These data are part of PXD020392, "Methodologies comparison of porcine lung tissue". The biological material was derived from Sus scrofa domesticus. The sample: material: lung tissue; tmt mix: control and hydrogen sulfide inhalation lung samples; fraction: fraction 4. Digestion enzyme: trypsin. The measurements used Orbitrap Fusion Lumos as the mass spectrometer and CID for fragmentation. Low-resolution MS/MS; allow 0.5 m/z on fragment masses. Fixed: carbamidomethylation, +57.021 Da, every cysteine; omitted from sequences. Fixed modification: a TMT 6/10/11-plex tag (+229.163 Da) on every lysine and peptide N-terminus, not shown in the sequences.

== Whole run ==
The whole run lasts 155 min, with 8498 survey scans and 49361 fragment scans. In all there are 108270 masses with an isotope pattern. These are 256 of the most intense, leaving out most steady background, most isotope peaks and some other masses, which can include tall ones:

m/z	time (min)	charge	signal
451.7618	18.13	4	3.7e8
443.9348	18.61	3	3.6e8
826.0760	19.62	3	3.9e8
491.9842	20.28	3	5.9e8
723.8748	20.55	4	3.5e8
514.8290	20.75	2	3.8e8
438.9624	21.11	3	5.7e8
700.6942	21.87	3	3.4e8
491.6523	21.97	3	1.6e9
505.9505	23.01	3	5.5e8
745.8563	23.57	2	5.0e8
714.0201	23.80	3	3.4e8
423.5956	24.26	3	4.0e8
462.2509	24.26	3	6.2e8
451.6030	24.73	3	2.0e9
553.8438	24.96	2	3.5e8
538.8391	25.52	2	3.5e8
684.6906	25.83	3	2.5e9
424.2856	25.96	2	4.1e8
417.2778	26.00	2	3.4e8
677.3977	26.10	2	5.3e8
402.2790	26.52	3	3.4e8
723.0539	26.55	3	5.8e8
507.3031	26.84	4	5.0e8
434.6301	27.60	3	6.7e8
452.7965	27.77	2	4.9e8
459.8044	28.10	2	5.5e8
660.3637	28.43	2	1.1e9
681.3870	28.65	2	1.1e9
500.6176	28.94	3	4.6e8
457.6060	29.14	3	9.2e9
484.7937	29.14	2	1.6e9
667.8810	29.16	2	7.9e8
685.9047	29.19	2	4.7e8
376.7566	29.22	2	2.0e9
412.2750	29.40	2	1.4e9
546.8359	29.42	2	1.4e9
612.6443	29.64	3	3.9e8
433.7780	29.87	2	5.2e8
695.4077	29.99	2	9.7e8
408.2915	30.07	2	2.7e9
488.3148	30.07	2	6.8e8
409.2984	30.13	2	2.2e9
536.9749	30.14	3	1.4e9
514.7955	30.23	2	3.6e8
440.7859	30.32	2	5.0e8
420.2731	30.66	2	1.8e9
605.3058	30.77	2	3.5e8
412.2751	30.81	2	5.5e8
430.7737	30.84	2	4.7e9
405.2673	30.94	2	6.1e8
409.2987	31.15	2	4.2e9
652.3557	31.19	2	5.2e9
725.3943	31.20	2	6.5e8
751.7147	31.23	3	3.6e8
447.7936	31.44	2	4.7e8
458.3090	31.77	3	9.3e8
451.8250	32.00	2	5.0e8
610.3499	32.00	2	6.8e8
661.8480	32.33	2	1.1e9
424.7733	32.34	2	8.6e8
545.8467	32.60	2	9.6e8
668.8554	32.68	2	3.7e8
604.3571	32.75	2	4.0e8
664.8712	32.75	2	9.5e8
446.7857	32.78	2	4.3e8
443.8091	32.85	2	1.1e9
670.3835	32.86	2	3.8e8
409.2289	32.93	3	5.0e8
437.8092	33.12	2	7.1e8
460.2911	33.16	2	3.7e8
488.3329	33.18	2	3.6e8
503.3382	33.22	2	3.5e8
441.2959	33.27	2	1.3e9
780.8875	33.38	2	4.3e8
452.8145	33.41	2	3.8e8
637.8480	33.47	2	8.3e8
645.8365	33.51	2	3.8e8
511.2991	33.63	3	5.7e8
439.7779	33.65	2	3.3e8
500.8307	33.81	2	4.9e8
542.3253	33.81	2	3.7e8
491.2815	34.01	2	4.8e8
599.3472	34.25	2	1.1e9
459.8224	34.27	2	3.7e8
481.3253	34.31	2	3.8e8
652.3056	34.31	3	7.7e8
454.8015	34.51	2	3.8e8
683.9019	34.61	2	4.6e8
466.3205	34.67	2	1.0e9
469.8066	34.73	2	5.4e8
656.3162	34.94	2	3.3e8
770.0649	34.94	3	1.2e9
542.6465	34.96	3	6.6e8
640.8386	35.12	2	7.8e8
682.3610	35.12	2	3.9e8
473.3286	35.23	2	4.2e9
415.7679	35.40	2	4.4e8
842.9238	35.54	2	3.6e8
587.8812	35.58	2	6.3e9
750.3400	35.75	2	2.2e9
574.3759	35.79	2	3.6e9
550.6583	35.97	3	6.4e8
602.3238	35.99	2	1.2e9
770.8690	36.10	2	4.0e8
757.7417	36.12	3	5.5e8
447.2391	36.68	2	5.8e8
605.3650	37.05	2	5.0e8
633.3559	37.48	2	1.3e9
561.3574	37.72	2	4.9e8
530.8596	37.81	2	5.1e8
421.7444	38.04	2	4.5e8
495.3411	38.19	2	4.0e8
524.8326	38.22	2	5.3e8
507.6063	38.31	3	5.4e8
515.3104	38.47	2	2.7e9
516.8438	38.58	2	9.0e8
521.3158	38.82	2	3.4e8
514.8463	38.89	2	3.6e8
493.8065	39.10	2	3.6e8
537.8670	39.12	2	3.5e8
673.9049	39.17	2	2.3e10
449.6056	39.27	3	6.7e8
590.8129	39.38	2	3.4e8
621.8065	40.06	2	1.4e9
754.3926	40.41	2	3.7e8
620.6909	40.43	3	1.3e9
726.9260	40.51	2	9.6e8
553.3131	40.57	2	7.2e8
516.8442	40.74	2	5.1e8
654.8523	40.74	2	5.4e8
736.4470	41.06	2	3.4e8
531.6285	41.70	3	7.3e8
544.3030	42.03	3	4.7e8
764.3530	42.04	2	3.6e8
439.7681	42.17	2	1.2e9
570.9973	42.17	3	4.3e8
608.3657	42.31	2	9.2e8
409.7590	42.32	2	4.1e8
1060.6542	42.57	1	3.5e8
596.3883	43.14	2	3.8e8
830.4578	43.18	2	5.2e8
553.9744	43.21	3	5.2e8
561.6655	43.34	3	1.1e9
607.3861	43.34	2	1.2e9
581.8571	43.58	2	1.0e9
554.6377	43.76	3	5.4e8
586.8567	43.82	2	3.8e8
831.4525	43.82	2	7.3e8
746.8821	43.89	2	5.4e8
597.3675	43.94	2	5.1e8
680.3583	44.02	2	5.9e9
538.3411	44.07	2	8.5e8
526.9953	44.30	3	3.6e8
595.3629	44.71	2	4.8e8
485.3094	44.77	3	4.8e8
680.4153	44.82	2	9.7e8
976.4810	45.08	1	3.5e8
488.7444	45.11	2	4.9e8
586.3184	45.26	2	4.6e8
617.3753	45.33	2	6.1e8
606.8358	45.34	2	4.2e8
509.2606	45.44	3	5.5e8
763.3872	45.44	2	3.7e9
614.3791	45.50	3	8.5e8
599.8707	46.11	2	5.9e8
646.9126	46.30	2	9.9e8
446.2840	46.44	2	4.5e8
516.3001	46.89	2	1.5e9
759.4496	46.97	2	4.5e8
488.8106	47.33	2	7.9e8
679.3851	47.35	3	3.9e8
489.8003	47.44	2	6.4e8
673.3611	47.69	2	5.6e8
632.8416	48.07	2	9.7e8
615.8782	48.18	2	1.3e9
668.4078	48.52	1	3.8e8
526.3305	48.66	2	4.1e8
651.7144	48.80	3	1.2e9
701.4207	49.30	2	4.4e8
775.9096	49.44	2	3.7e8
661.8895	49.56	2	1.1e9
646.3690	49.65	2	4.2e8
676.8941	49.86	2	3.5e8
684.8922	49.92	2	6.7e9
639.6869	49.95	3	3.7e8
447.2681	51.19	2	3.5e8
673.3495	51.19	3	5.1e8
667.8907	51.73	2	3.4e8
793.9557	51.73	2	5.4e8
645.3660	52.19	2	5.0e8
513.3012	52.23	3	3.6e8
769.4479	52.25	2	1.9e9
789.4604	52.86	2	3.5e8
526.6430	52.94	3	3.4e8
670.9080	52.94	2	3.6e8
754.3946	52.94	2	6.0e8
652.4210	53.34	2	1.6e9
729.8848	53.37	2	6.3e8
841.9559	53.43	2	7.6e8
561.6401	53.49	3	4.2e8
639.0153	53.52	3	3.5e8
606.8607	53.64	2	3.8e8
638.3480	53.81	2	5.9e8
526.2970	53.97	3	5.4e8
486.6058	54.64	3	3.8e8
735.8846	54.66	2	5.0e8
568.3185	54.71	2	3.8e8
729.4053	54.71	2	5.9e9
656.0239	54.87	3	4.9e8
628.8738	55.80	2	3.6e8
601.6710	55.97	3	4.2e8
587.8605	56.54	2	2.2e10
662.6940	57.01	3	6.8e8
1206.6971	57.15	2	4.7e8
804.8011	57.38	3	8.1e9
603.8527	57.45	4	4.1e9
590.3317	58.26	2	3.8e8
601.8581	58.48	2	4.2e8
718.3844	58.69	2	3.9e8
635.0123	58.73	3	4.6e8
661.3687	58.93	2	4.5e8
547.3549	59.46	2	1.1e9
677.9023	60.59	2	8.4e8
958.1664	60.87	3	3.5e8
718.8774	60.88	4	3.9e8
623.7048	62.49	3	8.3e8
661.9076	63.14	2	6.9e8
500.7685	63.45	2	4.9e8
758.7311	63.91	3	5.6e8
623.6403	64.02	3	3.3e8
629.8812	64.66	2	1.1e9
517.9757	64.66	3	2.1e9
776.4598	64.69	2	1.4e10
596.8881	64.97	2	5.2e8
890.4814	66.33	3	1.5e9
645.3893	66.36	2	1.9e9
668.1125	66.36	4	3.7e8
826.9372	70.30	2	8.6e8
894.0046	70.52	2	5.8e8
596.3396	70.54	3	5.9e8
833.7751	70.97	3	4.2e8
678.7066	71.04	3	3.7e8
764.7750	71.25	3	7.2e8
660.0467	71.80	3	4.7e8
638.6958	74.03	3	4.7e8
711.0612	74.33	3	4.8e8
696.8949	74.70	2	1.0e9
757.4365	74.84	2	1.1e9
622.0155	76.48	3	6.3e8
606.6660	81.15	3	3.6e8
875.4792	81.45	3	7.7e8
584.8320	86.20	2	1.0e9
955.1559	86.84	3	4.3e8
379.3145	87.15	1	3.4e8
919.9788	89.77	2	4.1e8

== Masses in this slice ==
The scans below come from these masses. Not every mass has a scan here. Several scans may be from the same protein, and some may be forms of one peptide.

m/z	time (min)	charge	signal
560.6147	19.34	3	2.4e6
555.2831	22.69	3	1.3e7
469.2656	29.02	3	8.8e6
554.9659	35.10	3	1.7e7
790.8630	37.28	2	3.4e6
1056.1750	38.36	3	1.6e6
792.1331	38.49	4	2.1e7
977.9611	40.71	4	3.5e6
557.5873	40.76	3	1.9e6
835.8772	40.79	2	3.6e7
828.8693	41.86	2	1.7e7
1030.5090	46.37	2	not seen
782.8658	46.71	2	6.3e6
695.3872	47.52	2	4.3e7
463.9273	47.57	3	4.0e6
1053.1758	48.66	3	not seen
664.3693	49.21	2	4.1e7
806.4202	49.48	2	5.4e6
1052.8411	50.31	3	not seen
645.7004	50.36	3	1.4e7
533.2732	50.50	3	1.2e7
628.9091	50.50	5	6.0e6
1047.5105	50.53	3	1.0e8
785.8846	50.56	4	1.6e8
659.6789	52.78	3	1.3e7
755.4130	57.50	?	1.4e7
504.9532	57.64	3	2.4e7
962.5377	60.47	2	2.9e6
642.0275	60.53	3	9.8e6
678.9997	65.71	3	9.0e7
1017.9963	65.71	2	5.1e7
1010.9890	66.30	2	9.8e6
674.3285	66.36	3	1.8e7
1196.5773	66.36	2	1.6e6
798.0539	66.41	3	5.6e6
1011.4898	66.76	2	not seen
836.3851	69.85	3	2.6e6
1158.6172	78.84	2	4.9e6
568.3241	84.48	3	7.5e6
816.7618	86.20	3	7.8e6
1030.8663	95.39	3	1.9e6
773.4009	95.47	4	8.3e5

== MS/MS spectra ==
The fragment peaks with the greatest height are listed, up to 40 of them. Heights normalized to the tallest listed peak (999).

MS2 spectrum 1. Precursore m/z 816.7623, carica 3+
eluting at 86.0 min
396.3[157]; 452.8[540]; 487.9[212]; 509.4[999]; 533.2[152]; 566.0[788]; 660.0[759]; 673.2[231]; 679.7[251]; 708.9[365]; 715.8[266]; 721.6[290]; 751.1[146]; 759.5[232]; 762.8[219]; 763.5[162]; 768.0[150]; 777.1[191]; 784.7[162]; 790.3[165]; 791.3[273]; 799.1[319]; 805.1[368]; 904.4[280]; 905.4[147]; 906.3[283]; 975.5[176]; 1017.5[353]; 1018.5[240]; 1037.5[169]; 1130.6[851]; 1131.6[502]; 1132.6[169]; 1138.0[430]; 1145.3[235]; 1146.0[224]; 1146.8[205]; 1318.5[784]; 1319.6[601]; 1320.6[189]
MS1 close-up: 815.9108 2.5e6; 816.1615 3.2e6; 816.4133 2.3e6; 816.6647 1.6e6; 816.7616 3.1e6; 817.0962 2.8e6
Fragment matches:
* 533.2 = y5
* 906.3 = y8 +EDE
* 1318.5 = y12
* 660.0 = y12(2+)
* 791.3 = b5
* 396.3 = b5(2+)
* 904.4 = b6 +I
* 452.8 = b6(2+)
* 1017.5 = b7 +L
* 509.4 = b7(2+)
* 1130.6 = b8 +L
* 566.0 = b8(2+)
* 715.8 = b11(2+) +PDS
* 1138.0 = b19(2+)
* 762.8 = b12-18(2+)
* 905.4 = b6 isotope
* 1018.5 = b7 isotope
* 1131.6 = b8 isotope
* 1319.6 = y12 isotope
Best candidate: DLSM[Oxidation]VILLPDSIEDESTGLR
ID confidence: probable, 90%
Source protein: Leukocyte elastase inhibitor (SERPINB1, P80229)

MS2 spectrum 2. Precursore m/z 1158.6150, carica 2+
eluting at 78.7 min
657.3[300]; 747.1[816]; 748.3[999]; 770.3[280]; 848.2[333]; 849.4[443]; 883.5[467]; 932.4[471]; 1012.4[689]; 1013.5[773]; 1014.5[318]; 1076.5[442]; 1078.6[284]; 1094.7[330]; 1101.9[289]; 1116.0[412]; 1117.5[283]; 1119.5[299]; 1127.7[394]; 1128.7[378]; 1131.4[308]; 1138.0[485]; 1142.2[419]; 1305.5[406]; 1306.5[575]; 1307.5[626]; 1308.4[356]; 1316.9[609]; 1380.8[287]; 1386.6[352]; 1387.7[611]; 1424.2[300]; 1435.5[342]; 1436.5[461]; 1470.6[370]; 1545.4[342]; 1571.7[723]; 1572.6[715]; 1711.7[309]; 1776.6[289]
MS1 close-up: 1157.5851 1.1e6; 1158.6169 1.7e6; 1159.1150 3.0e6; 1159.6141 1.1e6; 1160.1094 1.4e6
Fragment matches: -
Best candidate: no reliable match

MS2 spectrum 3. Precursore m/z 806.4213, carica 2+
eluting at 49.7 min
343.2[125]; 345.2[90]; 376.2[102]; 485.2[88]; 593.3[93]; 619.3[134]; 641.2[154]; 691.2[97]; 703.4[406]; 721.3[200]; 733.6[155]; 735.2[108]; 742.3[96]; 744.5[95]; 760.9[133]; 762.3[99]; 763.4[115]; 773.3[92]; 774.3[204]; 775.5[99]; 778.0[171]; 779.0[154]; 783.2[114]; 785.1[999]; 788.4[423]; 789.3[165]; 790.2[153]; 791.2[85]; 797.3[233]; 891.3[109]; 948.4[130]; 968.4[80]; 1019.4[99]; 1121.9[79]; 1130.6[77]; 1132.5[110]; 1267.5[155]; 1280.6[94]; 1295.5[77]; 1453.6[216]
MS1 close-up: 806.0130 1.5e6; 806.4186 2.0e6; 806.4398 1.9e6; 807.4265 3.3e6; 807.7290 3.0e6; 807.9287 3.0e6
Fragment matches:
* 345.2 = y3 +GLR
* 891.3 = y8
* 1019.4 = y9 +Q
* 1132.5 = y10 +L
* 1295.5 = y11 +Y
* 593.3 = b3 +SYL
* 721.3 = b4 +Q
* 1267.5 = b9
* 703.4 = b4-18
* 797.3 = parent-18(2+)
Best candidate: SYLQGTCVEGLR
ID confidence: confident, 99%
Source protein: a variant or close relative of MHC class I antigen (SLA-2, K9LQR2)

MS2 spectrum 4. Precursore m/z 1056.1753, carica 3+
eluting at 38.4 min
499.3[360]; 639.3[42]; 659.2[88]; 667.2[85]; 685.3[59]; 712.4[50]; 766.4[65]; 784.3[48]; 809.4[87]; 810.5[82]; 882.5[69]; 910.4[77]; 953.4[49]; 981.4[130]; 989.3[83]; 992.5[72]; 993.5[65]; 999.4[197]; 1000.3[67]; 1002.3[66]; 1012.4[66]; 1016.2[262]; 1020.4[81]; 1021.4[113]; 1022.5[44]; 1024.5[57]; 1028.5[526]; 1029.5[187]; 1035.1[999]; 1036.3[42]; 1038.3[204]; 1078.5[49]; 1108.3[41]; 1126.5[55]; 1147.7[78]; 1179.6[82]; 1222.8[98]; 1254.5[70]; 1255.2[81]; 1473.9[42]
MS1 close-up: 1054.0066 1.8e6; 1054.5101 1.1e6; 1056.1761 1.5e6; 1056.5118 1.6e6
Fragment matches:
* 809.4 = y5
* 981.4 = y7 +GD
* 882.5 = y14(2+)
* 1020.4 = y16(2+) +M[Oxidation]E
* 659.2 = b4
* 1126.5 = b8
* 1108.3 = b8-18
Best candidate: EGQDHSQDM[Oxidation]ELVETRPSGDGTFQK via the M+1 peak
ID confidence: likely, 75%
Other candidates: EGQDHSQDMELVETRP[Oxidation]SGDGTFQK via the M+1 peak (unlikely, 10%); something else (unlikely, 15%)
These differ only in where the modification sits.
Source protein: a variant or close relative of MHC class I antigen (SLA-2, K9LQR2)

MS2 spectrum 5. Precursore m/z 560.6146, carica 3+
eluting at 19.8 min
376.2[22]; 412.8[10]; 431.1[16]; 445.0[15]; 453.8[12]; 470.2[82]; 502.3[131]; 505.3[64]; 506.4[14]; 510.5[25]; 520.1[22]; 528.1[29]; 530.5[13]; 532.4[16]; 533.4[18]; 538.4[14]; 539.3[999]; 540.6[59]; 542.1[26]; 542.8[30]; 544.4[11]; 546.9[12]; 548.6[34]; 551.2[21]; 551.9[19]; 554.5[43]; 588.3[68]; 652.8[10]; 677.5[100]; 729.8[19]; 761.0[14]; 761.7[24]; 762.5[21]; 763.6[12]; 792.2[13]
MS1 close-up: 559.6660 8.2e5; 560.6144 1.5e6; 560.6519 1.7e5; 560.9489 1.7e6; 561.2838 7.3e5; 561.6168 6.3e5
Fragment matches:
* 376.2 = y1 +K
* 505.3 = y2 +E
* 677.5 = y4 +GD
* 502.3 = b6(2+)
* 588.3 = b8(2+) +GD
* 506.4 = y2 isotope
Best candidate: RPM[Oxidation]EEDGDEK
ID confidence: confident, 99%
Source protein: Interleukin enhancer binding factor 3, 90kDa (ILF3, A0A0B8RSR5)

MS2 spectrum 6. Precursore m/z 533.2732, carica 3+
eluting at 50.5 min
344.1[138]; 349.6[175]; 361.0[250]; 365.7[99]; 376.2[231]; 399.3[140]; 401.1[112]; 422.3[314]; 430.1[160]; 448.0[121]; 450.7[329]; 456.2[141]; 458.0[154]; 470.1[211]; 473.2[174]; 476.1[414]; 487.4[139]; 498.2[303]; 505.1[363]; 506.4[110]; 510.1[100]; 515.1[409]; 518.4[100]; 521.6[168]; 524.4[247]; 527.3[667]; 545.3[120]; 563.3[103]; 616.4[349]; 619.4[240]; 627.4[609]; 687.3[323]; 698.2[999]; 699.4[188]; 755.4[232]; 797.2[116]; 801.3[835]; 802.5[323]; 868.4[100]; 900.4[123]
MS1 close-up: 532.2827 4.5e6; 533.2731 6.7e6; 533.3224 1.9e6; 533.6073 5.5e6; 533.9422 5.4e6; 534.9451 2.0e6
Fragment matches:
* 361.0 = y2 +WR
* 498.2 = y3 +H
* 627.4 = y4 +E
* 698.2 = y5 +A
* 349.6 = y5(2+)
* 797.2 = y6 +V
* 399.3 = y6(2+)
* 456.2 = y7(2+) +N
* 545.3 = b2 +WE
* 616.4 = b3 +A
* 687.3 = b4 +A
* 801.3 = b5 +N
* 401.1 = b5(2+)
* 900.4 = b6 +V
* 450.7 = b6(2+)
* 619.4 = b9(2+) +AEH
* 344.1 = y2-17 or b4(2+)
* 699.4 = y5 isotope
Best candidate: WEAANVAEHWR
ID confidence: confident, 99%
Source protein: a variant or close relative of MHC class I antigen (SLA-2, K9LQR2)

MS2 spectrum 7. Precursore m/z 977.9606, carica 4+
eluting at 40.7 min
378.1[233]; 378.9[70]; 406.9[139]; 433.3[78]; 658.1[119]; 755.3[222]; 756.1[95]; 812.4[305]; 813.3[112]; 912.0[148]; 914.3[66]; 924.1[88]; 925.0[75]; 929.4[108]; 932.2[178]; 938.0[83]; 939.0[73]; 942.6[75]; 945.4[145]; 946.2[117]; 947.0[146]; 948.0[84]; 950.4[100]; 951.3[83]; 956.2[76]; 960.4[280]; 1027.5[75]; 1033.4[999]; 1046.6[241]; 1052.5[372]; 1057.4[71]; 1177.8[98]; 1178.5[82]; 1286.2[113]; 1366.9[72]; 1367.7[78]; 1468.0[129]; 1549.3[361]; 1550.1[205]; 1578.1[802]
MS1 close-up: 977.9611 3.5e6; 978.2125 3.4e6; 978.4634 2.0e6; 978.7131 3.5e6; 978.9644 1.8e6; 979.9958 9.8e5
Fragment matches:
* 433.3 = y2 +GK
* 658.1 = y4 +PQ
* 755.3 = y5 +P
* 378.1 = y5(2+)
* 812.4 = y6 +G
* 406.9 = y6(2+)
* 932.2 = b15(2+)
* 1177.8 = b19(2+)
* 1366.9 = b22(2+) +SQY
* 1549.3 = b25(2+) +SNY
* 1578.1 = b26(2+) +G
* 1052.5 = b8-17
* 756.1 = y5 isotope
* 813.3 = y6 isotope
Best candidate: PSYGSGYQSHQGQQQSYNQSQYSNYGPPQGK
ID confidence: probable, 90%
Source protein: Interleukin enhancer binding factor 3, 90kDa (ILF3, A0A0B8RSR5)

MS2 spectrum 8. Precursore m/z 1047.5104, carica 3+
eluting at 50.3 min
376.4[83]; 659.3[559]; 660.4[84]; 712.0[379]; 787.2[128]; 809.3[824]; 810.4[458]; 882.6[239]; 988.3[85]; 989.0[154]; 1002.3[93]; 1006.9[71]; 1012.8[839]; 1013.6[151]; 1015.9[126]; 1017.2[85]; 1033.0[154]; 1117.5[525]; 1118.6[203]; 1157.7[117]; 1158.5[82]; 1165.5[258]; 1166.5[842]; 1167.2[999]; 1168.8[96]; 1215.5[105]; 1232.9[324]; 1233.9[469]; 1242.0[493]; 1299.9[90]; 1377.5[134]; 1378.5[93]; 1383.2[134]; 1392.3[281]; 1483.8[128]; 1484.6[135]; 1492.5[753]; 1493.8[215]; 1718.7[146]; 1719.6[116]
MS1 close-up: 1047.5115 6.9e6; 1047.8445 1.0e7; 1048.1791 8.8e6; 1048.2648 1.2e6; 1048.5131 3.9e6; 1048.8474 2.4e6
Fragment matches:
* 376.4 = y1 +K
* 809.3 = y5
* 1165.5 = y9
* 712.0 = y11(2+) +TR
* 882.6 = y14(2+) +LVE
* 1012.8 = y16(2+) +ME
* 1242.0 = y20(2+)
* 659.3 = b4
* 787.2 = b5 +Q
* 1002.3 = b7 +SQ
* 1117.5 = b8 +D
* 1377.5 = b10 +ME
* 1718.7 = b13 +LVE
* 988.3 = b15(2+) +TR
* 1166.5 = b19(2+)
* 1383.2 = b23(2+)
* 1168.8 = y19-18(2+)
* 1157.7 = b19-18(2+)
* 660.4 = b4 isotope
* 810.4 = y5 isotope
* 1118.6 = b8 isotope
* 1378.5 = b10 isotope
* 1719.6 = b13 isotope
Best candidate: EGQDQSQDMELVETRPSGDGTFQK
ID confidence: probable, 90%
Source protein: MHC class I antigen (SLA-2, K9LQR2)

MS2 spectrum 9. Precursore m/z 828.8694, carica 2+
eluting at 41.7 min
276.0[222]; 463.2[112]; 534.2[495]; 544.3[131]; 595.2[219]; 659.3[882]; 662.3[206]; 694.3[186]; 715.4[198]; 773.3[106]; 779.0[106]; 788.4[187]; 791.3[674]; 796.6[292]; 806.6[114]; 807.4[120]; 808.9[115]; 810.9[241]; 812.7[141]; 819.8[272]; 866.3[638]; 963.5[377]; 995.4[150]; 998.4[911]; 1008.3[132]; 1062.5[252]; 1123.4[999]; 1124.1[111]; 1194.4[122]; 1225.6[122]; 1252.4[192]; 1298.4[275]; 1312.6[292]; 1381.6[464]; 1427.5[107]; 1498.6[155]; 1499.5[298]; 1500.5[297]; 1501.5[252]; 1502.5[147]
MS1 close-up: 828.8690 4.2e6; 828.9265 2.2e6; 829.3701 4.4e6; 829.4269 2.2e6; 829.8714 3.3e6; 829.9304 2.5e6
Fragment matches:
* 276.0 = y2 +TR
* 534.2 = y4 +EE
* 998.4 = y7 +YWD
* 1298.4 = y10 +GQD
* 544.3 = b3 +EGQ
* 659.3 = b4 +D
* 1008.3 = b6 +YW
* 1123.4 = b7 +D
* 1252.4 = b8 +E
* 1381.6 = b9 +E
* 819.8 = parent-18(2+)
Best candidate: EGQDYWDEETR
ID confidence: confident, 99%
Source protein: a variant or close relative of MHC class I antigen (SLA-2, K9LQR2)

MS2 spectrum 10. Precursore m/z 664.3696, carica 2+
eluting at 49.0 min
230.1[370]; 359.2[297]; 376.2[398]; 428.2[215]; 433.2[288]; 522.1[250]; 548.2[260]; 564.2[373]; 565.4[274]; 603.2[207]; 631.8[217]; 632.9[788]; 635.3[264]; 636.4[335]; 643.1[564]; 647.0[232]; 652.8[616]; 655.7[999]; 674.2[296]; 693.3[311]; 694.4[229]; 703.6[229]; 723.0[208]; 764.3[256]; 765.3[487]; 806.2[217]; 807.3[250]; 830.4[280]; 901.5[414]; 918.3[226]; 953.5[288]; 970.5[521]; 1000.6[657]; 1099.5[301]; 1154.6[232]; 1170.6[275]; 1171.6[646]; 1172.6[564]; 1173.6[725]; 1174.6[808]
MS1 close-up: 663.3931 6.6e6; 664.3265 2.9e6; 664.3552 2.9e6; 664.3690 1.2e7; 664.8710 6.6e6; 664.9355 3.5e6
Fragment matches:
* 376.2 = y1 +K
* 433.2 = y2 +G
* 564.2 = y3 +M
* 693.3 = y4 +E
* 359.2 = b1 +E
* 522.1 = b2 +Y
* 635.3 = b3 +L
* 764.3 = b4 +E
* 655.7 = parent-18(2+)
Best candidate: EYLEMGK
ID confidence: confident, 99%
Source protein: MHC class I antigen (SLA-2, K9LQR2)

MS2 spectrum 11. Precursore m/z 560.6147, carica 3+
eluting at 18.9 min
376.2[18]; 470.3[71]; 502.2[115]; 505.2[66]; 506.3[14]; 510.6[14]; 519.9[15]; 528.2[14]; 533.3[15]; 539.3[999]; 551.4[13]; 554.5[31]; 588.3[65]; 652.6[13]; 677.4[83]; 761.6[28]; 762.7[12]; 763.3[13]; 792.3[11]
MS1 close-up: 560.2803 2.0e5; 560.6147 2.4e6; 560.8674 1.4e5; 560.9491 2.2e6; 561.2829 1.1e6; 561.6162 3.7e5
The same precursor as scan 5. The peaks in common include that scan's b6(2+), b8(2+), y2 and y4.
Fragment matches:
* 505.2 = y2 +EK
* 677.4 = y4 +GD
* 502.2 = b6(2+)
* 588.3 = b8(2+) +GD
* 506.3 = y2 isotope
Best candidate: RPM[Oxidation]EEDGDEK
ID confidence: probable, 90%
Source protein: Interleukin enhancer binding factor 3, 90kDa (ILF3, A0A0B8RSR5)

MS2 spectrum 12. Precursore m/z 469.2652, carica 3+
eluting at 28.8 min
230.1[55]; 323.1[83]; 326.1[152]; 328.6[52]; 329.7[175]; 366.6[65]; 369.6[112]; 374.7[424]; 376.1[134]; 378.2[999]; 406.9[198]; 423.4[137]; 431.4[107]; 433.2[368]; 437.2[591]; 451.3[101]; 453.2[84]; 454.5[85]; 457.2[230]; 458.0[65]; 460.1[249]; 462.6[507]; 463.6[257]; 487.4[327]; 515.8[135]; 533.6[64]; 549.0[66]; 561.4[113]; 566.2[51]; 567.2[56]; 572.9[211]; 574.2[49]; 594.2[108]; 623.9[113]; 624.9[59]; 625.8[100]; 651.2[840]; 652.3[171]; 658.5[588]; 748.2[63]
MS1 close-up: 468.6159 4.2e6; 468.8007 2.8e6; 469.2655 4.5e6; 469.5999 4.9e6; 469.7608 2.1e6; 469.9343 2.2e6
Relative to scan 7, this peptide measures about 2503.04 Da lighter. Shared peaks include that scan's y2, y4, y5(2+) and y6(2+). Moved by the same mass, divided by the ion's charge: scan 7's b26(2+) to 326.1 (b4(2+) here).
Fragment matches:
* 376.1 = y1 +K
* 433.2 = y2 +G
* 561.4 = y3 +Q
* 658.5 = y4 +P
* 329.7 = y4(2+)
* 378.2 = y5(2+) +P
* 406.9 = y6(2+) +G
* 594.2 = b3 +SNY
* 651.2 = b4 +G
* 326.1 = b4(2+)
* 748.2 = b5 +P
* 374.7 = b5(2+)
* 423.4 = b6(2+) +P
* 487.4 = b7(2+) +Q
* 515.8 = b8(2+) +G
* 566.2 = a3
* 652.3 = b4 isotope
Best candidate: SNYGPPQGK
ID confidence: confident, 99%
Source protein: Interleukin enhancer binding factor 3, 90kDa (ILF3, A0A0B8RSR5)

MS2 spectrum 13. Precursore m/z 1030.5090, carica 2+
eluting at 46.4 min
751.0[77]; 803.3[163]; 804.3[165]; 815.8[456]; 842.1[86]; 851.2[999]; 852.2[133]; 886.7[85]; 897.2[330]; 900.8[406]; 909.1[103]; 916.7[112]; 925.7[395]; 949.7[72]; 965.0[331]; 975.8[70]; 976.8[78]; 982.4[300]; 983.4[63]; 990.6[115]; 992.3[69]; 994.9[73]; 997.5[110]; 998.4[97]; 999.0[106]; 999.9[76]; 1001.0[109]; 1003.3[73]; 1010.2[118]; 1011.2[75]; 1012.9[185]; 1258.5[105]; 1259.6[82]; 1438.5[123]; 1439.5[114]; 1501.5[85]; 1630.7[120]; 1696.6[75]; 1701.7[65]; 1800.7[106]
Fragment matches:
* 803.3 = b5
* 1258.5 = b9
* 751.0 = b11(2+) +EL
* 815.8 = b12(2+) +E
* 851.2 = b13(2+) +A
* 965.0 = b15(2+) +VQ
* 900.8 = b14(2+) or b6
* 1259.6 = b9 isotope
Best candidate: HSSVYPTQEELEAVQN
ID confidence: possible, 45%
Other candidates: something else (possible, 55%)
Source protein: Interleukin enhancer binding factor 3, 90kDa (ILF3, A0A0B8RSR5), if the peptide is right

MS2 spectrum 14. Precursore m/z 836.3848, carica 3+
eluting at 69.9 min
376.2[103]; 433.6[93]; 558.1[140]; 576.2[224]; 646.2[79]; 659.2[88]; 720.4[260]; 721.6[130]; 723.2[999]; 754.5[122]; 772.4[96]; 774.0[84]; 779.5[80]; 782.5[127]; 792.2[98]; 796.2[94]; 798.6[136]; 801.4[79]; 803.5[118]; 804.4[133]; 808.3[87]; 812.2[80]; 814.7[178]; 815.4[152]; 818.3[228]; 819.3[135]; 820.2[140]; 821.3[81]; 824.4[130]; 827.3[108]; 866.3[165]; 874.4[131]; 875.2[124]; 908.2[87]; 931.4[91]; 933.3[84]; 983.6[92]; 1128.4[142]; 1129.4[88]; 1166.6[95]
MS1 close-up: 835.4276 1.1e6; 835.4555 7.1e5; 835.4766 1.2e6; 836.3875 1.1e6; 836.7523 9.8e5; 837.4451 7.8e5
Fragment matches:
* 908.2 = y16(2+)
* 808.3 = b5
* 782.5 = b12(2+)
* 874.4 = b14(2+) +LA
* 931.4 = b15(2+) +L
Best candidate: GYDQDAYDGADYLALN[Deamidated]EDLR
ID confidence: unlikely, 15%
Other candidates: GYDQDAYDGADYIALN[Deamidated]EDLR (unlikely, 15%); GYDQDAYDGADYLALNEDLR[Deamidated] (unlikely, 5%); something else (likely, 65%)
Source protein: a variant or close relative of MHC class I antigen (SLA-2, K9LQR2), if the peptide is right

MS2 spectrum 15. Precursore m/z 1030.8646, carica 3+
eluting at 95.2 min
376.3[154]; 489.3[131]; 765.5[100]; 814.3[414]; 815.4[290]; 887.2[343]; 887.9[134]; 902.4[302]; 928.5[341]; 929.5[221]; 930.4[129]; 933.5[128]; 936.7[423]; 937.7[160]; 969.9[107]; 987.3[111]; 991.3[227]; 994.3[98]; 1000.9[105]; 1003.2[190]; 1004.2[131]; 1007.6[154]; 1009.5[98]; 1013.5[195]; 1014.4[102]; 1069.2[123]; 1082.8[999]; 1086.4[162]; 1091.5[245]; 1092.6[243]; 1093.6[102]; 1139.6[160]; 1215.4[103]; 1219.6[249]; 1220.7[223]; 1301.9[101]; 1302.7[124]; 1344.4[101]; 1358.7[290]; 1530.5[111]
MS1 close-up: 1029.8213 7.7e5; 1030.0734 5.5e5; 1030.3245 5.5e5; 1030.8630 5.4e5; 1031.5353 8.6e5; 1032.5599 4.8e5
Fragment matches:
* 376.3 = y1 +K
* 489.3 = y2 +I
* 814.3 = y5 +PDI
* 928.5 = y6 +N
* 1091.5 = y7 +Y
* 1219.6 = y8 +Q
* 1003.2 = y15(2+)
* 1086.4 = b8
* 765.5 = b11(2+) +QEW
* 887.2 = b14(2+) +GDA
* 936.7 = b15(2+) +V
* 1000.9 = b16(2+) +Q
* 1301.9 = b21(2+)
* 991.3 = b16-18(2+)
* 929.5 = y6 isotope
* 1220.7 = y8 isotope
Best candidate: DLPTADLMQEWGDAVQYNPDIIK
ID confidence: probable, 90%
Source protein: Complement component C8 beta chain (C8B, A0A287AT36)

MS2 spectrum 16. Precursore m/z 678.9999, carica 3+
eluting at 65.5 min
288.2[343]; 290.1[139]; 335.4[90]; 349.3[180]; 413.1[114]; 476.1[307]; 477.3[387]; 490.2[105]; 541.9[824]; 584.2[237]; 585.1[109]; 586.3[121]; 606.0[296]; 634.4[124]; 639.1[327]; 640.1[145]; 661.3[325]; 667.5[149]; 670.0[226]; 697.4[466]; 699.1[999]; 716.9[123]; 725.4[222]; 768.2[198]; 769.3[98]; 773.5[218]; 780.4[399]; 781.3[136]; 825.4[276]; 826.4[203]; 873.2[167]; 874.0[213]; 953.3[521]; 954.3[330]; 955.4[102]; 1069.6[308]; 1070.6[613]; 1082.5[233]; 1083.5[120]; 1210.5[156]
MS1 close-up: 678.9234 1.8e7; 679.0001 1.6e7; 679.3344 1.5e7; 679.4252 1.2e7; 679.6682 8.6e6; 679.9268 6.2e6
Fragment matches:
* 290.1 = y2 +DR
* 476.1 = y3 +W
* 639.1 = y4 +Y
* 768.2 = y5 +E
* 953.3 = y7 +GQ
* 477.3 = y7(2+)
* 1210.5 = y9 +QE
* 606.0 = y9(2+)
* 670.0 = y10(2+) +Q
* 584.2 = b3 +APW
* 697.4 = b4 +I
* 349.3 = b4(2+)
* 825.4 = b5 +Q
* 413.1 = b5(2+)
* 1082.5 = b7 +QE
* 634.4 = b9(2+) +GQ
* 699.1 = b10(2+) +E
* 780.4 = b11(2+) +Y
* 873.2 = b12(2+) +W
* 541.9 = b7(2+) or y8(2+)
* 585.1 = b3 isotope
* 640.1 = y4 isotope
* 769.3 = y5 isotope
* 954.3 = y7 isotope
* 1083.5 = b7 isotope
Best candidate: APWIQQEGQEYWDR
ID confidence: confident, 99%
Source protein: a variant or close relative of MHC class I antigen (SLA-2, K9LQR2)

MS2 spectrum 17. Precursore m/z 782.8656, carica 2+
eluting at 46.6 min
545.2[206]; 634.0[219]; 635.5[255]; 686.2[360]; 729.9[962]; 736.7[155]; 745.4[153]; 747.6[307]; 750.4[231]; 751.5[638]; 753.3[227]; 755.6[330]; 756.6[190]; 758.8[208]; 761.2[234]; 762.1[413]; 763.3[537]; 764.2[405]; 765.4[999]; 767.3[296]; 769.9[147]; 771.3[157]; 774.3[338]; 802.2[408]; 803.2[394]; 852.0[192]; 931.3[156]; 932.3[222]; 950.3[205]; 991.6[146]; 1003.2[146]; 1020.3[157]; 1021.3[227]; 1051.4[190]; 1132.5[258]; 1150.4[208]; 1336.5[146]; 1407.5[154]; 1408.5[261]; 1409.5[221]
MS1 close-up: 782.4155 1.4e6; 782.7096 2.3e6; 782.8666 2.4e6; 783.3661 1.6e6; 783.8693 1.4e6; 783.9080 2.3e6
Fragment matches:
* 634.0 = y5
* 763.3 = y6 +E
* 1020.3 = y9 +AAD
* 545.2 = b2 +WE
* 802.2 = b5 +AAD
* 931.3 = b6 +E
* 1003.2 = y9-17
Best candidate: WEAADEAEQMR
ID confidence: probable, 90%
Source protein: a variant or close relative of MHC class I antigen (SLA-2, K9LQR2)

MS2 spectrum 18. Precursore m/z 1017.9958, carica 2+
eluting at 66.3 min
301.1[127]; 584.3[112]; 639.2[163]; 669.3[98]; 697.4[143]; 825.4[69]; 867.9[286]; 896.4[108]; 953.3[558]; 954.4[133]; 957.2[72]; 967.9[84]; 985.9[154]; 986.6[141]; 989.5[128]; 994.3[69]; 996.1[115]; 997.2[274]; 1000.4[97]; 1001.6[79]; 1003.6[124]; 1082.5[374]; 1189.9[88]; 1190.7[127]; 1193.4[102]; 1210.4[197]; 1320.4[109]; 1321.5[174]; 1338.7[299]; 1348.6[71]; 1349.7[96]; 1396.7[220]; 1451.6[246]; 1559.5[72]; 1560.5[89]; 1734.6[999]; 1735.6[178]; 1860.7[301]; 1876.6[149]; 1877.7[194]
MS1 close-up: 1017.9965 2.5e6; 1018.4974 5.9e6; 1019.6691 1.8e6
Same neutral mass as scan 16, at another charge. Shared peaks include scan 16's b3, b4, b5, y4, y7 and y9.
Fragment matches:
* 639.2 = y4
* 896.4 = y6 +QE
* 953.3 = y7 +G
* 1210.4 = y9 +QE
* 1338.7 = y10 +Q
* 1451.6 = y11 +I
* 1734.6 = y13 +PW
* 867.9 = y13(2+)
* 301.1 = b1 +A
* 584.3 = b3 +PW
* 697.4 = b4 +I
* 825.4 = b5 +Q
* 1396.7 = b10
* 1559.5 = b11 +Y
* 1860.7 = b13 +WD
* 1193.4 = y9-17
* 1320.4 = y10-18
* 1321.5 = y10-17
* 669.3 = a4
* 1082.5 = y8 or b7
* 954.4 = y7 isotope
* 1735.6 = y13 isotope
Best candidate: APWIQQEGQEYWDR
ID confidence: confident, 99%
Source protein: a variant or close relative of MHC class I antigen (SLA-2, K9LQR2)

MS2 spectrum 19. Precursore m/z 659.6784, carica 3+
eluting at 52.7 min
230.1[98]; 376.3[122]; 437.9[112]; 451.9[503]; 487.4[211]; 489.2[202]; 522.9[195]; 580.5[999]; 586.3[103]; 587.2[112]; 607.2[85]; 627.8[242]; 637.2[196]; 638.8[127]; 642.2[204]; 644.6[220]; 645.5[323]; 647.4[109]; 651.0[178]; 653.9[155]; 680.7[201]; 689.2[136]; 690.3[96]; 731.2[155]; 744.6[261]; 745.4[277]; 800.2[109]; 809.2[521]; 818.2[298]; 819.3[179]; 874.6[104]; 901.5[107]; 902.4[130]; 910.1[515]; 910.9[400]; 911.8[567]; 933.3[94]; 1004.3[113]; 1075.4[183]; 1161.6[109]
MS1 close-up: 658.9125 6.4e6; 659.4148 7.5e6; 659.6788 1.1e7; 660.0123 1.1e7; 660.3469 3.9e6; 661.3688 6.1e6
Fragment matches:
* 489.2 = y3 +QWR
* 689.2 = y5 +AE
* 818.2 = y6 +E
* 933.3 = y7 +D
* 1004.3 = y8 +A
* 1075.4 = y9 +A
* 587.2 = b1 +K
* 902.4 = b3 +WE
* 451.9 = b3(2+)
* 487.4 = b4(2+) +A
* 522.9 = b5(2+) +A
* 580.5 = b6(2+) +D
* 680.7 = b8(2+) +EA
* 744.6 = b9(2+) +E
* 809.2 = b10(2+) +Q
* 745.4 = a2
* 653.9 = parent-18(3+)
* 819.3 = y6 isotope
Best candidate: KWEAADEAEQWR
ID confidence: confident, 99%
Source protein: a variant or close relative of MHC class I antigen (SLA-2, K9LQR2)

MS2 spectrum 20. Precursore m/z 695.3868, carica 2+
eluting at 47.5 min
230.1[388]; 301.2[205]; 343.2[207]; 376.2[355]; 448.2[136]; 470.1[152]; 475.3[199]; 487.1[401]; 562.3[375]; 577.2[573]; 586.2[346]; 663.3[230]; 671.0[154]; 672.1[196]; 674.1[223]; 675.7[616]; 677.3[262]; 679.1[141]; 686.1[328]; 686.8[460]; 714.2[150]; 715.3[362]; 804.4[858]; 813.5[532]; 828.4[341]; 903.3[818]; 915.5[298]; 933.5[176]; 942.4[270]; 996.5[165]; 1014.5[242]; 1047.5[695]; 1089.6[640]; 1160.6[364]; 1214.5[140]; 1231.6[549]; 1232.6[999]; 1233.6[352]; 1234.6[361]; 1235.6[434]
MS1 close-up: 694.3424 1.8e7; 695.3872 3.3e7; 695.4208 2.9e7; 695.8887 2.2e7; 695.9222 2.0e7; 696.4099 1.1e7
Fragment matches:
* 487.1 = y5
* 586.2 = y6 +V
* 714.2 = y7 +Q
* 813.5 = y8 +V
* 942.4 = y9 +E
* 1089.6 = y10 +F
* 301.2 = b1 +A
* 448.2 = b2 +F
* 577.2 = b3 +E
* 804.4 = b5 +VQ
* 903.3 = b6 +V
* 470.1 = y5-17
* 686.1 = parent-18(2+)
Best candidate: AFEVQVPAGSR
ID confidence: confident, 99%
Source protein: Solute carrier family 2, facilitated glucose transporter member 3 (SLC2A3, O62787)

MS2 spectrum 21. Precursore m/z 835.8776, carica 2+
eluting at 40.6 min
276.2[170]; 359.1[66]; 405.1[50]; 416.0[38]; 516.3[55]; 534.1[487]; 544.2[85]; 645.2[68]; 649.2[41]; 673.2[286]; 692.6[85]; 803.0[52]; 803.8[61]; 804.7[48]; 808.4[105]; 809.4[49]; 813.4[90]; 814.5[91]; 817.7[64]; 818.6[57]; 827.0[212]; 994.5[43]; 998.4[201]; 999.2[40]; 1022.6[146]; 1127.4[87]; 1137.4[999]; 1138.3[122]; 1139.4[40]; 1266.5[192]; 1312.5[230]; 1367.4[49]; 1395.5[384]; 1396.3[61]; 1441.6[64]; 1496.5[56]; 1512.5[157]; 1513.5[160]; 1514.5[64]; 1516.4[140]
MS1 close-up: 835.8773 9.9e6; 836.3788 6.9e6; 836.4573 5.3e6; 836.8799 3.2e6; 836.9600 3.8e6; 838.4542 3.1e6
Fragment matches:
* 276.2 = y2 +TR
* 405.1 = y3 +E
* 534.1 = y4 +E
* 649.2 = y5 +D
* 998.4 = y7 +YW
* 1127.4 = y8 +E
* 1312.5 = y10 +GQ
* 359.1 = b1 +E
* 544.2 = b3 +GQ
* 673.2 = b4 +E
* 1022.6 = b6 +YW
* 1137.4 = b7 +D
* 1266.5 = b8 +E
* 1395.5 = b9 +E
* 1496.5 = b10 +T
* 645.2 = a4
* 808.4 = a5
* 994.5 = a6
* 827.0 = parent-18(2+)
* 999.2 = y7 isotope
* 1138.3 = b7 isotope
* 1396.3 = b9 isotope
Best candidate: EGQEYWDEETR
ID confidence: confident, 99%
Source protein: a variant or close relative of MHC class I antigen (SLA-2, K9LQR2)

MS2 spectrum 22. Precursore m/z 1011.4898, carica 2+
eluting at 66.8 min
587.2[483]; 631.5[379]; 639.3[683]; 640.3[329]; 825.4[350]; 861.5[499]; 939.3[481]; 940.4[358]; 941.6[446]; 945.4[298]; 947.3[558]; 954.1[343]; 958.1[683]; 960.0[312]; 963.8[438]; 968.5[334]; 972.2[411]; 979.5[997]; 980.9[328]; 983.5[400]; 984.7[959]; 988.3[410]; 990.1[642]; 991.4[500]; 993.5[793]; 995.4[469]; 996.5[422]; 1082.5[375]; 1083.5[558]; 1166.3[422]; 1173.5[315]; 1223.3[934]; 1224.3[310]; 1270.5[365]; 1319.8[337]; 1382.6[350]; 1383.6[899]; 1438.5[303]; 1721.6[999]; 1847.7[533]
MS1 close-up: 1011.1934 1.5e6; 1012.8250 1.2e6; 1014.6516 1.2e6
Fragment matches:
* 639.3 = y4
* 939.3 = y7 +GQD
* 1438.5 = y11
* 1721.6 = y13 +PW
* 861.5 = y13(2+)
* 1083.5 = b7
* 1383.6 = b10 +GQD
* 1847.7 = b13 +YWD
* 640.3 = y4 isotope
* 940.4 = y7 isotope
Best candidate: APWIEQEGQDYWDR
ID confidence: unlikely, 35%
Other candidates: something else (likely, 65%)

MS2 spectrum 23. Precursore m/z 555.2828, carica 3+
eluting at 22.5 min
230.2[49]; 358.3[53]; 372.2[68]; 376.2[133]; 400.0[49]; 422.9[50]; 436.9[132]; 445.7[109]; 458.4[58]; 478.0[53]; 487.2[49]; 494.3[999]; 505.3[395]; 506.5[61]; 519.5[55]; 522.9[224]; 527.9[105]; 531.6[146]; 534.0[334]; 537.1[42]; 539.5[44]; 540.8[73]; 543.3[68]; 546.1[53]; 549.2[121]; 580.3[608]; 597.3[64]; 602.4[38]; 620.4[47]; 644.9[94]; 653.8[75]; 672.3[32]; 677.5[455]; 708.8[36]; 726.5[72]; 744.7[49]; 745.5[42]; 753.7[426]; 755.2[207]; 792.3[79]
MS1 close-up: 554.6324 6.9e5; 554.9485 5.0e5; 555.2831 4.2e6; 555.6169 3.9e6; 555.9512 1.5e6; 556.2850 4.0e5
Against scan 5, the neutral mass is about 16.00 Da lighter. The peaks in common include that scan's y1, y2 and y4. Moved by the same mass, divided by the ion's charge: scan 5's b6(2+) to 494.3, b8(2+) to 580.3.
Fragment matches:
* 376.2 = y1 +K
* 505.3 = y2 +E
* 620.4 = y3 +D
* 677.5 = y4 +G
* 792.3 = y5 +D
* 372.2 = b4(2+)
* 436.9 = b5(2+) +E
* 494.3 = b6(2+) +D
* 522.9 = b7(2+) +G
* 580.3 = b8(2+) +D
* 644.9 = b9(2+) +E
* 597.3 = b3-17
* 549.2 = parent-18(3+)
Best candidate: RPMEEDGDEK
ID confidence: confident, 99%
Source protein: Interleukin enhancer binding factor 3, 90kDa (ILF3, A0A0B8RSR5)

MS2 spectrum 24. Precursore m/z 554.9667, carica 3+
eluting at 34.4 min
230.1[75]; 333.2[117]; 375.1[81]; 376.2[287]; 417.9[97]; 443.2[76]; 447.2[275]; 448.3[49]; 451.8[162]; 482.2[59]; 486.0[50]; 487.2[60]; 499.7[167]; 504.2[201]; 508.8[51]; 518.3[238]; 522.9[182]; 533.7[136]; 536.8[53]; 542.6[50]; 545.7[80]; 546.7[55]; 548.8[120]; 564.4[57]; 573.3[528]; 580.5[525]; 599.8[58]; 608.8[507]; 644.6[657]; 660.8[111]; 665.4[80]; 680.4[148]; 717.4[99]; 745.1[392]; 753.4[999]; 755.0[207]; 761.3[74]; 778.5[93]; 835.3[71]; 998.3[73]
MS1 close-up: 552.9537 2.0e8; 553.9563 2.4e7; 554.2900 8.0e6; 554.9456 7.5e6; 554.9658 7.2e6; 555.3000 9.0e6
Fragment matches:
* 375.1 = y3 +AER
* 504.2 = y4 +E
* 761.3 = y7 +AAD
* 451.8 = b3(2+) +KWE
* 522.9 = b5(2+) +AA
* 580.5 = b6(2+) +D
* 644.6 = b7(2+) +E
* 680.4 = b8(2+) +A
* 745.1 = b9(2+) +E
Best candidate: KWEAADEAER
ID confidence: confident, 99%
Source protein: MHC class I antigen (SLA-2, K9LQR2)

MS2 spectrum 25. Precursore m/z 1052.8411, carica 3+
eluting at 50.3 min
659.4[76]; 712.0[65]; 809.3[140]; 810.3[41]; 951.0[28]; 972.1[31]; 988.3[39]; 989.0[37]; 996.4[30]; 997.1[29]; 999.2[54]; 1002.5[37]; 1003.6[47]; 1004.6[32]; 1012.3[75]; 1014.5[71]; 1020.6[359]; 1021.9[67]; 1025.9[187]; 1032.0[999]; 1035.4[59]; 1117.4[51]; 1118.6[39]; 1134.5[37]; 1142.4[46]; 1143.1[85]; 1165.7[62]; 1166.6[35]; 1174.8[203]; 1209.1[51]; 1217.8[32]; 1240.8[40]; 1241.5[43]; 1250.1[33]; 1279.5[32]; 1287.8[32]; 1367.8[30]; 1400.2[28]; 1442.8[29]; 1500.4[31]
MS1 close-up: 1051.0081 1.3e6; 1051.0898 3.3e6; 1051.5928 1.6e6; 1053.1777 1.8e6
Relative to scan 8, the neutral mass is about 15.99 Da heavier. The peaks in common include that scan's b4, b7, b8, y5 and y11(2+). Moved by the same mass, divided by the ion's charge: scan 8's b15(2+) to 996.4, b19(2+) to 1174.8, y16(2+) to 1020.6.
Fragment matches:
* 809.3 = y5
* 712.0 = y11(2+)
* 1020.6 = y16(2+)
* 659.4 = b4
* 1002.5 = b7 +QSQ
* 1117.4 = b8 +D
* 996.4 = b15(2+)
* 1174.8 = b19(2+)
* 810.3 = y5 isotope
* 1118.6 = b8 isotope
Best candidate: EGQDQSQDM[Oxidation]ELVETRPSGDGTFQK
ID confidence: probable, 90%
Source protein: MHC class I antigen (SLA-2, K9LQR2)

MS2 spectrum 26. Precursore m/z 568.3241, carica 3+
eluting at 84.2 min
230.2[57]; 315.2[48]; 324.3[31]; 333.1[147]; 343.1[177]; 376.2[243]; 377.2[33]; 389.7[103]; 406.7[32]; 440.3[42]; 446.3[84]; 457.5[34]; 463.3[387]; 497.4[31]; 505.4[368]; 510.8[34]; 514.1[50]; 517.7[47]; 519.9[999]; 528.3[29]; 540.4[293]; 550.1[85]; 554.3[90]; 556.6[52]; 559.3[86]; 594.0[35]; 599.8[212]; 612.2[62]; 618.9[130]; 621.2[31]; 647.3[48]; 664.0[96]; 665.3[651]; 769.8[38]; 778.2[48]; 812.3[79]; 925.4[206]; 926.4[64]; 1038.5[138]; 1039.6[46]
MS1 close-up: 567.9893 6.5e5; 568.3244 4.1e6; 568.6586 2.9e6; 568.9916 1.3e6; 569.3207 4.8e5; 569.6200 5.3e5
Fragment matches:
* 376.2 = y1 +K
* 505.4 = y2 +E
* 665.3 = y3 +C
* 333.1 = y3(2+)
* 778.2 = y4 +L
* 389.7 = y4(2+)
* 446.3 = y5(2+) +L
* 812.3 = b5
* 406.7 = b5(2+)
* 925.4 = b6 +L
* 463.3 = b6(2+)
* 1038.5 = b7 +L
* 519.9 = b7(2+)
* 599.8 = b8(2+) +C
* 647.3 = y3-18
* 377.2 = y1 isotope
* 926.4 = b6 isotope
* 1039.6 = b7 isotope
Best candidate: GWPLELLCEK
ID confidence: possible, 60%
Other candidates: GWPLELICEK (possible, 40%)
I/L variants: identical fragment masses.
Source protein: Interleukin enhancer binding factor 3, 90kDa (ILF3, A0A0B8RSR5)

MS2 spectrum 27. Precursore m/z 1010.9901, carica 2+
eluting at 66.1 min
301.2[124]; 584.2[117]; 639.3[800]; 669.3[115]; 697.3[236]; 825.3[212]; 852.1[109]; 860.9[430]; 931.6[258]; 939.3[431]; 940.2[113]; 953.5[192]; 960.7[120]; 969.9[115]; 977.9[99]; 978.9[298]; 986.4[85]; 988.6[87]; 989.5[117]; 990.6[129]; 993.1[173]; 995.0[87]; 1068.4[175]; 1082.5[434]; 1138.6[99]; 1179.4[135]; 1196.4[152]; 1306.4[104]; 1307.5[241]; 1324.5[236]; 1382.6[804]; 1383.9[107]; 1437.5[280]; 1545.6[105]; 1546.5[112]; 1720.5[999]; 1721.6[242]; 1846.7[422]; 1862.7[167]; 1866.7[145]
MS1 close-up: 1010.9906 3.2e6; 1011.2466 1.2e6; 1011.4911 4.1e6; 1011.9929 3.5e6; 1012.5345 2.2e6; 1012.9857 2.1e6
Fragment matches:
* 639.3 = y4
* 939.3 = y7 +GQD
* 1068.4 = y8 +E
* 1196.4 = y9 +Q
* 1324.5 = y10 +Q
* 1437.5 = y11 +I
* 1720.5 = y13 +PW
* 860.9 = y13(2+)
* 301.2 = b1 +A
* 584.2 = b3 +PW
* 697.3 = b4 +I
* 825.3 = b5 +Q
* 953.5 = b6 +Q
* 1082.5 = b7 +E
* 1382.6 = b10 +GQD
* 1545.6 = b11 +Y
* 1846.7 = b13 +WD
* 1179.4 = y9-17
* 1306.4 = y10-18
* 1307.5 = y10-17
* 669.3 = a4
* 940.2 = y7 isotope
* 1546.5 = b11 isotope
* 1721.6 = y13 isotope
Best candidate: APWIQQEGQDYWDR
ID confidence: confident, 99%
Source protein: MHC class I antigen (SLA-2, K9LQR2)

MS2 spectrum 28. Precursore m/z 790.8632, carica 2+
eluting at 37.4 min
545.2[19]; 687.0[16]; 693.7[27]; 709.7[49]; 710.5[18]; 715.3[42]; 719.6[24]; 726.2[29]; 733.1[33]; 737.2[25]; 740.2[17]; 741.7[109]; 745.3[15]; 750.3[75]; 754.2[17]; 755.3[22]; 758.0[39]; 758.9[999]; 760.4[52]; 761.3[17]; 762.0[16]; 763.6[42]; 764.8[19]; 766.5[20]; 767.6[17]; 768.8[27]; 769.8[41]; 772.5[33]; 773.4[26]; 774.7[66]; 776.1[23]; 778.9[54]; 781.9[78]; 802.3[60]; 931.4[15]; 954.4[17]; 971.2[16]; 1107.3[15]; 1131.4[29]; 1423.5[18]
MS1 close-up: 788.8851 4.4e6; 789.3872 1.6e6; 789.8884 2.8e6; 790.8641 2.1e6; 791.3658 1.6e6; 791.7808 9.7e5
Fragment matches:
* 802.3 = b5
* 931.4 = b6 +E
* 1131.4 = b8 +AE
* 781.9 = parent-18(2+)
Best candidate: WEAADEAEQM[Oxidation]R
ID confidence: probable, 90%
Source protein: a variant or close relative of MHC class I antigen (SLA-2, K9LQR2)

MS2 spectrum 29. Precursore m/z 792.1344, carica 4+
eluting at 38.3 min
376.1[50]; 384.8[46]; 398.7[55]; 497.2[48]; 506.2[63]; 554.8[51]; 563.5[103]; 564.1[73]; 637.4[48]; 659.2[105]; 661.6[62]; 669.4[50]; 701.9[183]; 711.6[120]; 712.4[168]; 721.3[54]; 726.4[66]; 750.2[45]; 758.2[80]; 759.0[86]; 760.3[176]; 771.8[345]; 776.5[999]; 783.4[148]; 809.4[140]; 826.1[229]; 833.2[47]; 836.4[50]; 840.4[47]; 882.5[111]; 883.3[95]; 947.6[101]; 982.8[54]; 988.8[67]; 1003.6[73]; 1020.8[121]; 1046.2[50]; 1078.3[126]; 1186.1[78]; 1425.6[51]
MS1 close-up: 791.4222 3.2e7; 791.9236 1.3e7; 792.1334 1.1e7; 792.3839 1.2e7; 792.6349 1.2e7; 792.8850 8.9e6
Fragment matches:
* 376.1 = y1 +K
* 809.4 = y5
* 711.6 = y11(2+)
* 776.5 = y12(2+) +E
* 826.1 = y13(2+) +V
* 882.5 = y14(2+) +L
* 1020.8 = y16(2+) +M[Oxidation]E
* 1078.3 = y17(2+) +D
* 836.4 = y20(3+) +HSQ
* 659.2 = b4
* 398.7 = b5(2+) +H
* 506.2 = b7(2+) +SQ
* 563.5 = b8(2+) +D
* 637.4 = b9(2+) +M[Oxidation]
* 701.9 = b10(2+) +E
* 758.2 = b11(2+) +L
Best candidate: EGQDHSQDM[Oxidation]ELVETRPSGDGTFQK
ID confidence: confident, 99%
Source protein: a variant or close relative of MHC class I antigen (SLA-2, K9LQR2)

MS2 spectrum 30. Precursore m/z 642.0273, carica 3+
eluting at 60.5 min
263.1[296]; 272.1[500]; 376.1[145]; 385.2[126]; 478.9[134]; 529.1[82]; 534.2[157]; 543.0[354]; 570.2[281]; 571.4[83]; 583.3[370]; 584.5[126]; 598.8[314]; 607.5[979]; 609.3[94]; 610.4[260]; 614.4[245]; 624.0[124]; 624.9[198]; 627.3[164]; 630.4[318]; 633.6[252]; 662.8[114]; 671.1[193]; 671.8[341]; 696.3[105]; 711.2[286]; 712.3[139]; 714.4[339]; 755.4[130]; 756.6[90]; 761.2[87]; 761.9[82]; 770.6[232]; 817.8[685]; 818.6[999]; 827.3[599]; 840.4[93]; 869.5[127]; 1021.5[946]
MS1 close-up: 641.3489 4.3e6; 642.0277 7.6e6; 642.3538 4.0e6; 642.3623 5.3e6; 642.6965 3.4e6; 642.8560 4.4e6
Fragment matches:
* 272.1 = y2 +PR
* 385.2 = y3 +L
* 583.3 = y5 +PT
* 711.2 = y7 +AG
* 840.4 = y8 +E
* 755.4 = b5
* 869.5 = b6 +N
* 478.9 = b7(2+) +S
* 607.5 = b9(2+) +QE
* 671.8 = b11(2+) +AG
* 770.6 = b13(2+) +PT
* 827.3 = b14(2+) +L
* 817.8 = b14-18(2+)
* 543.0 = b8(2+) or b3
* 584.5 = y5 isotope
* 712.3 = y7 isotope
Best candidate: ALEVLNSQEAGPTLPR
ID confidence: confident, 99%
Source protein: Protein enabled homolog (A0A481BSH3)

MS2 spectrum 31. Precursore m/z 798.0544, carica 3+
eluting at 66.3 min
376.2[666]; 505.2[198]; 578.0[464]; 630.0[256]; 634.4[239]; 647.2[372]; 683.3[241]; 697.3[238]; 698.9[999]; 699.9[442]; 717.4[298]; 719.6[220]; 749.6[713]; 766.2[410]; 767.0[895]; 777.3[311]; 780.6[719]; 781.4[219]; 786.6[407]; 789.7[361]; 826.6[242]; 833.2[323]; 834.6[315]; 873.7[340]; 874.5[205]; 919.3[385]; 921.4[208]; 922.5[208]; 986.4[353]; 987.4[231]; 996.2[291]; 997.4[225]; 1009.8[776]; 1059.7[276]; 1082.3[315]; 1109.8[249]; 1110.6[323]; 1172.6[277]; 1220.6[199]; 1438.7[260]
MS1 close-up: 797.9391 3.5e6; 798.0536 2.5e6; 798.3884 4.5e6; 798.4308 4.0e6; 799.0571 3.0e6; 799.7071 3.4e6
Fragment matches:
* 647.2 = y5
* 833.2 = y6 +W
* 996.2 = y7 +Y
* 697.3 = b4
* 1082.3 = b7 +QQE
* 634.4 = b9(2+) +GQ
* 698.9 = b10(2+) +E
* 780.6 = b11(2+) +Y
* 873.7 = b12(2+) +W
* 1109.8 = b16(2+)
* 630.0 = y5-17
Best candidate: APWIQQEGQEYWDQQTR
ID confidence: probable, 90%
Source protein: a variant or close relative of MHC class I antigen (SLA-2, K9LQR2)

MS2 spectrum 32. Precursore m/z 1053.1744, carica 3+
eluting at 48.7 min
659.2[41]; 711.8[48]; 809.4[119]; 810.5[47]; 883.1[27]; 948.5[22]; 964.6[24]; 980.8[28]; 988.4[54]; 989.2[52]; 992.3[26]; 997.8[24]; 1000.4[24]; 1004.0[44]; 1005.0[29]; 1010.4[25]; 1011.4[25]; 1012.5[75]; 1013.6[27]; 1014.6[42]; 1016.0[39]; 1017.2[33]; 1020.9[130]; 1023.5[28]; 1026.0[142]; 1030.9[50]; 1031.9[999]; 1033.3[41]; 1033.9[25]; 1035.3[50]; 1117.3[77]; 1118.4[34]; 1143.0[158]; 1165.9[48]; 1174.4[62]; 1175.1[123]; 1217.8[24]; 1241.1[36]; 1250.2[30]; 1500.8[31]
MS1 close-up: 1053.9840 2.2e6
Fragment matches:
* 809.4 = y5
* 711.8 = y11(2+)
* 1020.9 = y16(2+)
* 659.2 = b4
* 1174.4 = b19(2+)
* 810.5 = y5 isotope
Best candidate: EGQDQSQDM[Oxidation]ELVETRPSGDGTFQK via the M+1 peak
ID confidence: unlikely, 20%
Other candidates: EGQDQSQ[Deamidated]DM[Oxidation]ELVETRPSGDGTFQK (unlikely, 10%); EGQDQ[Deamidated]SQDM[Oxidation]ELVETRPSGDGTFQK (unlikely, 5%); something else (likely, 65%)
Source protein: MHC class I antigen (SLA-2, K9LQR2), if the peptide is right

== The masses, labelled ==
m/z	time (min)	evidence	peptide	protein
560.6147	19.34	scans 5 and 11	RPM[Oxidation]EEDGDEK	ILF3
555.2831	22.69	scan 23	RPMEEDGDEK	ILF3
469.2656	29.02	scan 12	SNYGPPQGK	ILF3
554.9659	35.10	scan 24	KWEAADEAER	SLA-2
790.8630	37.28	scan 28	WEAADEAEQM[Oxidation]R	a variant or close relative of SLA-2
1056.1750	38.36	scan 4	EGQDHSQDM[Oxidation]ELVETRPSGDGTFQK via the M+1 peak (site uncertain)	a variant or close relative of SLA-2
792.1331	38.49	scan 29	EGQDHSQDM[Oxidation]ELVETRPSGDGTFQK	a variant or close relative of SLA-2
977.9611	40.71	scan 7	PSYGSGYQSHQGQQQSYNQSQYSNYGPPQGK	ILF3
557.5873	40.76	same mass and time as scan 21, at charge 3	EGQEYWDEETR	a variant or close relative of SLA-2
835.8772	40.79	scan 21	EGQEYWDEETR	a variant or close relative of SLA-2
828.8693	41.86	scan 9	EGQDYWDEETR	a variant or close relative of SLA-2
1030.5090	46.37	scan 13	HSSVYPTQEELEAVQN (only a guess)	ILF3, if the peptide is right
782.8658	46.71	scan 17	WEAADEAEQMR	a variant or close relative of SLA-2
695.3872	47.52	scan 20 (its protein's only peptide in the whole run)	AFEVQVPAGSR	SLC2A3 (rests on one peptide)
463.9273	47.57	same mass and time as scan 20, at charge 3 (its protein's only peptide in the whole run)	AFEVQVPAGSR	SLC2A3 (rests on one peptide)
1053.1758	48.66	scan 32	EGQDQSQDM[Oxidation]ELVETRPSGDGTFQK via the M+1 peak (only a guess)	SLA-2, if the peptide is right
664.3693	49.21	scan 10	EYLEMGK	SLA-2
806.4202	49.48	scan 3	SYLQGTCVEGLR	a variant or close relative of SLA-2
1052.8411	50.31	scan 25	EGQDQSQDM[Oxidation]ELVETRPSGDGTFQK	SLA-2
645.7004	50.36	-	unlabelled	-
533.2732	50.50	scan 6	WEAANVAEHWR	a variant or close relative of SLA-2
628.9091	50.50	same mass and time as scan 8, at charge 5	EGQDQSQDMELVETRPSGDGTFQK	SLA-2
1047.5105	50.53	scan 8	EGQDQSQDMELVETRPSGDGTFQK	SLA-2
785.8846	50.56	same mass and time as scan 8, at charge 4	EGQDQSQDMELVETRPSGDGTFQK	SLA-2
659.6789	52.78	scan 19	KWEAADEAEQWR	a variant or close relative of SLA-2
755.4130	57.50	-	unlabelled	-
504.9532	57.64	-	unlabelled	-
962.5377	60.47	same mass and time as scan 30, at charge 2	ALEVLNSQEAGPTLPR	Protein enabled homolog (A0A481BSH3)
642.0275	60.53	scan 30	ALEVLNSQEAGPTLPR	Protein enabled homolog (A0A481BSH3)
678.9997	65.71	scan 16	APWIQQEGQEYWDR	a variant or close relative of SLA-2
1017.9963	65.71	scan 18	APWIQQEGQEYWDR	a variant or close relative of SLA-2
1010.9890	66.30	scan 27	APWIQQEGQDYWDR	SLA-2
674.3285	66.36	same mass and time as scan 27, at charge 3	APWIQQEGQDYWDR	SLA-2
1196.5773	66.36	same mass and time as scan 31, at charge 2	APWIQQEGQEYWDQQTR	a variant or close relative of SLA-2
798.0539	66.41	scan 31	APWIQQEGQEYWDQQTR	a variant or close relative of SLA-2
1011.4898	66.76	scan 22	APWIEQEGQDYWDR (only a guess)	-
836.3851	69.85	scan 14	GYDQDAYDGADYLALN[Deamidated]EDLR (only a guess)	a variant or close relative of SLA-2, if the peptide is right
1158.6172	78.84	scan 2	unlabelled	-
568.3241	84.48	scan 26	GWPLELLCEK (I or L uncertain)	ILF3
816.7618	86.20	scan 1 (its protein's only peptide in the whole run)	DLSM[Oxidation]VILLPDSIEDESTGLR	SERPINB1 (rests on one peptide)
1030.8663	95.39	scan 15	DLPTADLMQEWGDAVQYNPDIIK	C8B
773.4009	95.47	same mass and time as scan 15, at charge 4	DLPTADLMQEWGDAVQYNPDIIK	C8B

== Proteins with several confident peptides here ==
- Scans 3, 4, 6, 8, 9, 10, 16, 17, 18, 19, 21, 24, 25, 27, 28, 29 and 31: 13 peptides of MHC class I antigen (SLA-2, K9LQR2) or of its close relatives. Scans 14 and 32 may belong here too.
- Scans 5, 7, 11, 12, 23 and 26: 4 peptides of Interleukin enhancer binding factor 3, 90kDa (ILF3, A0A0B8RSR5). These scans cover residues 248-257, 372-381 and 736-766 of its 885 residues. Scan 13 may belong here too.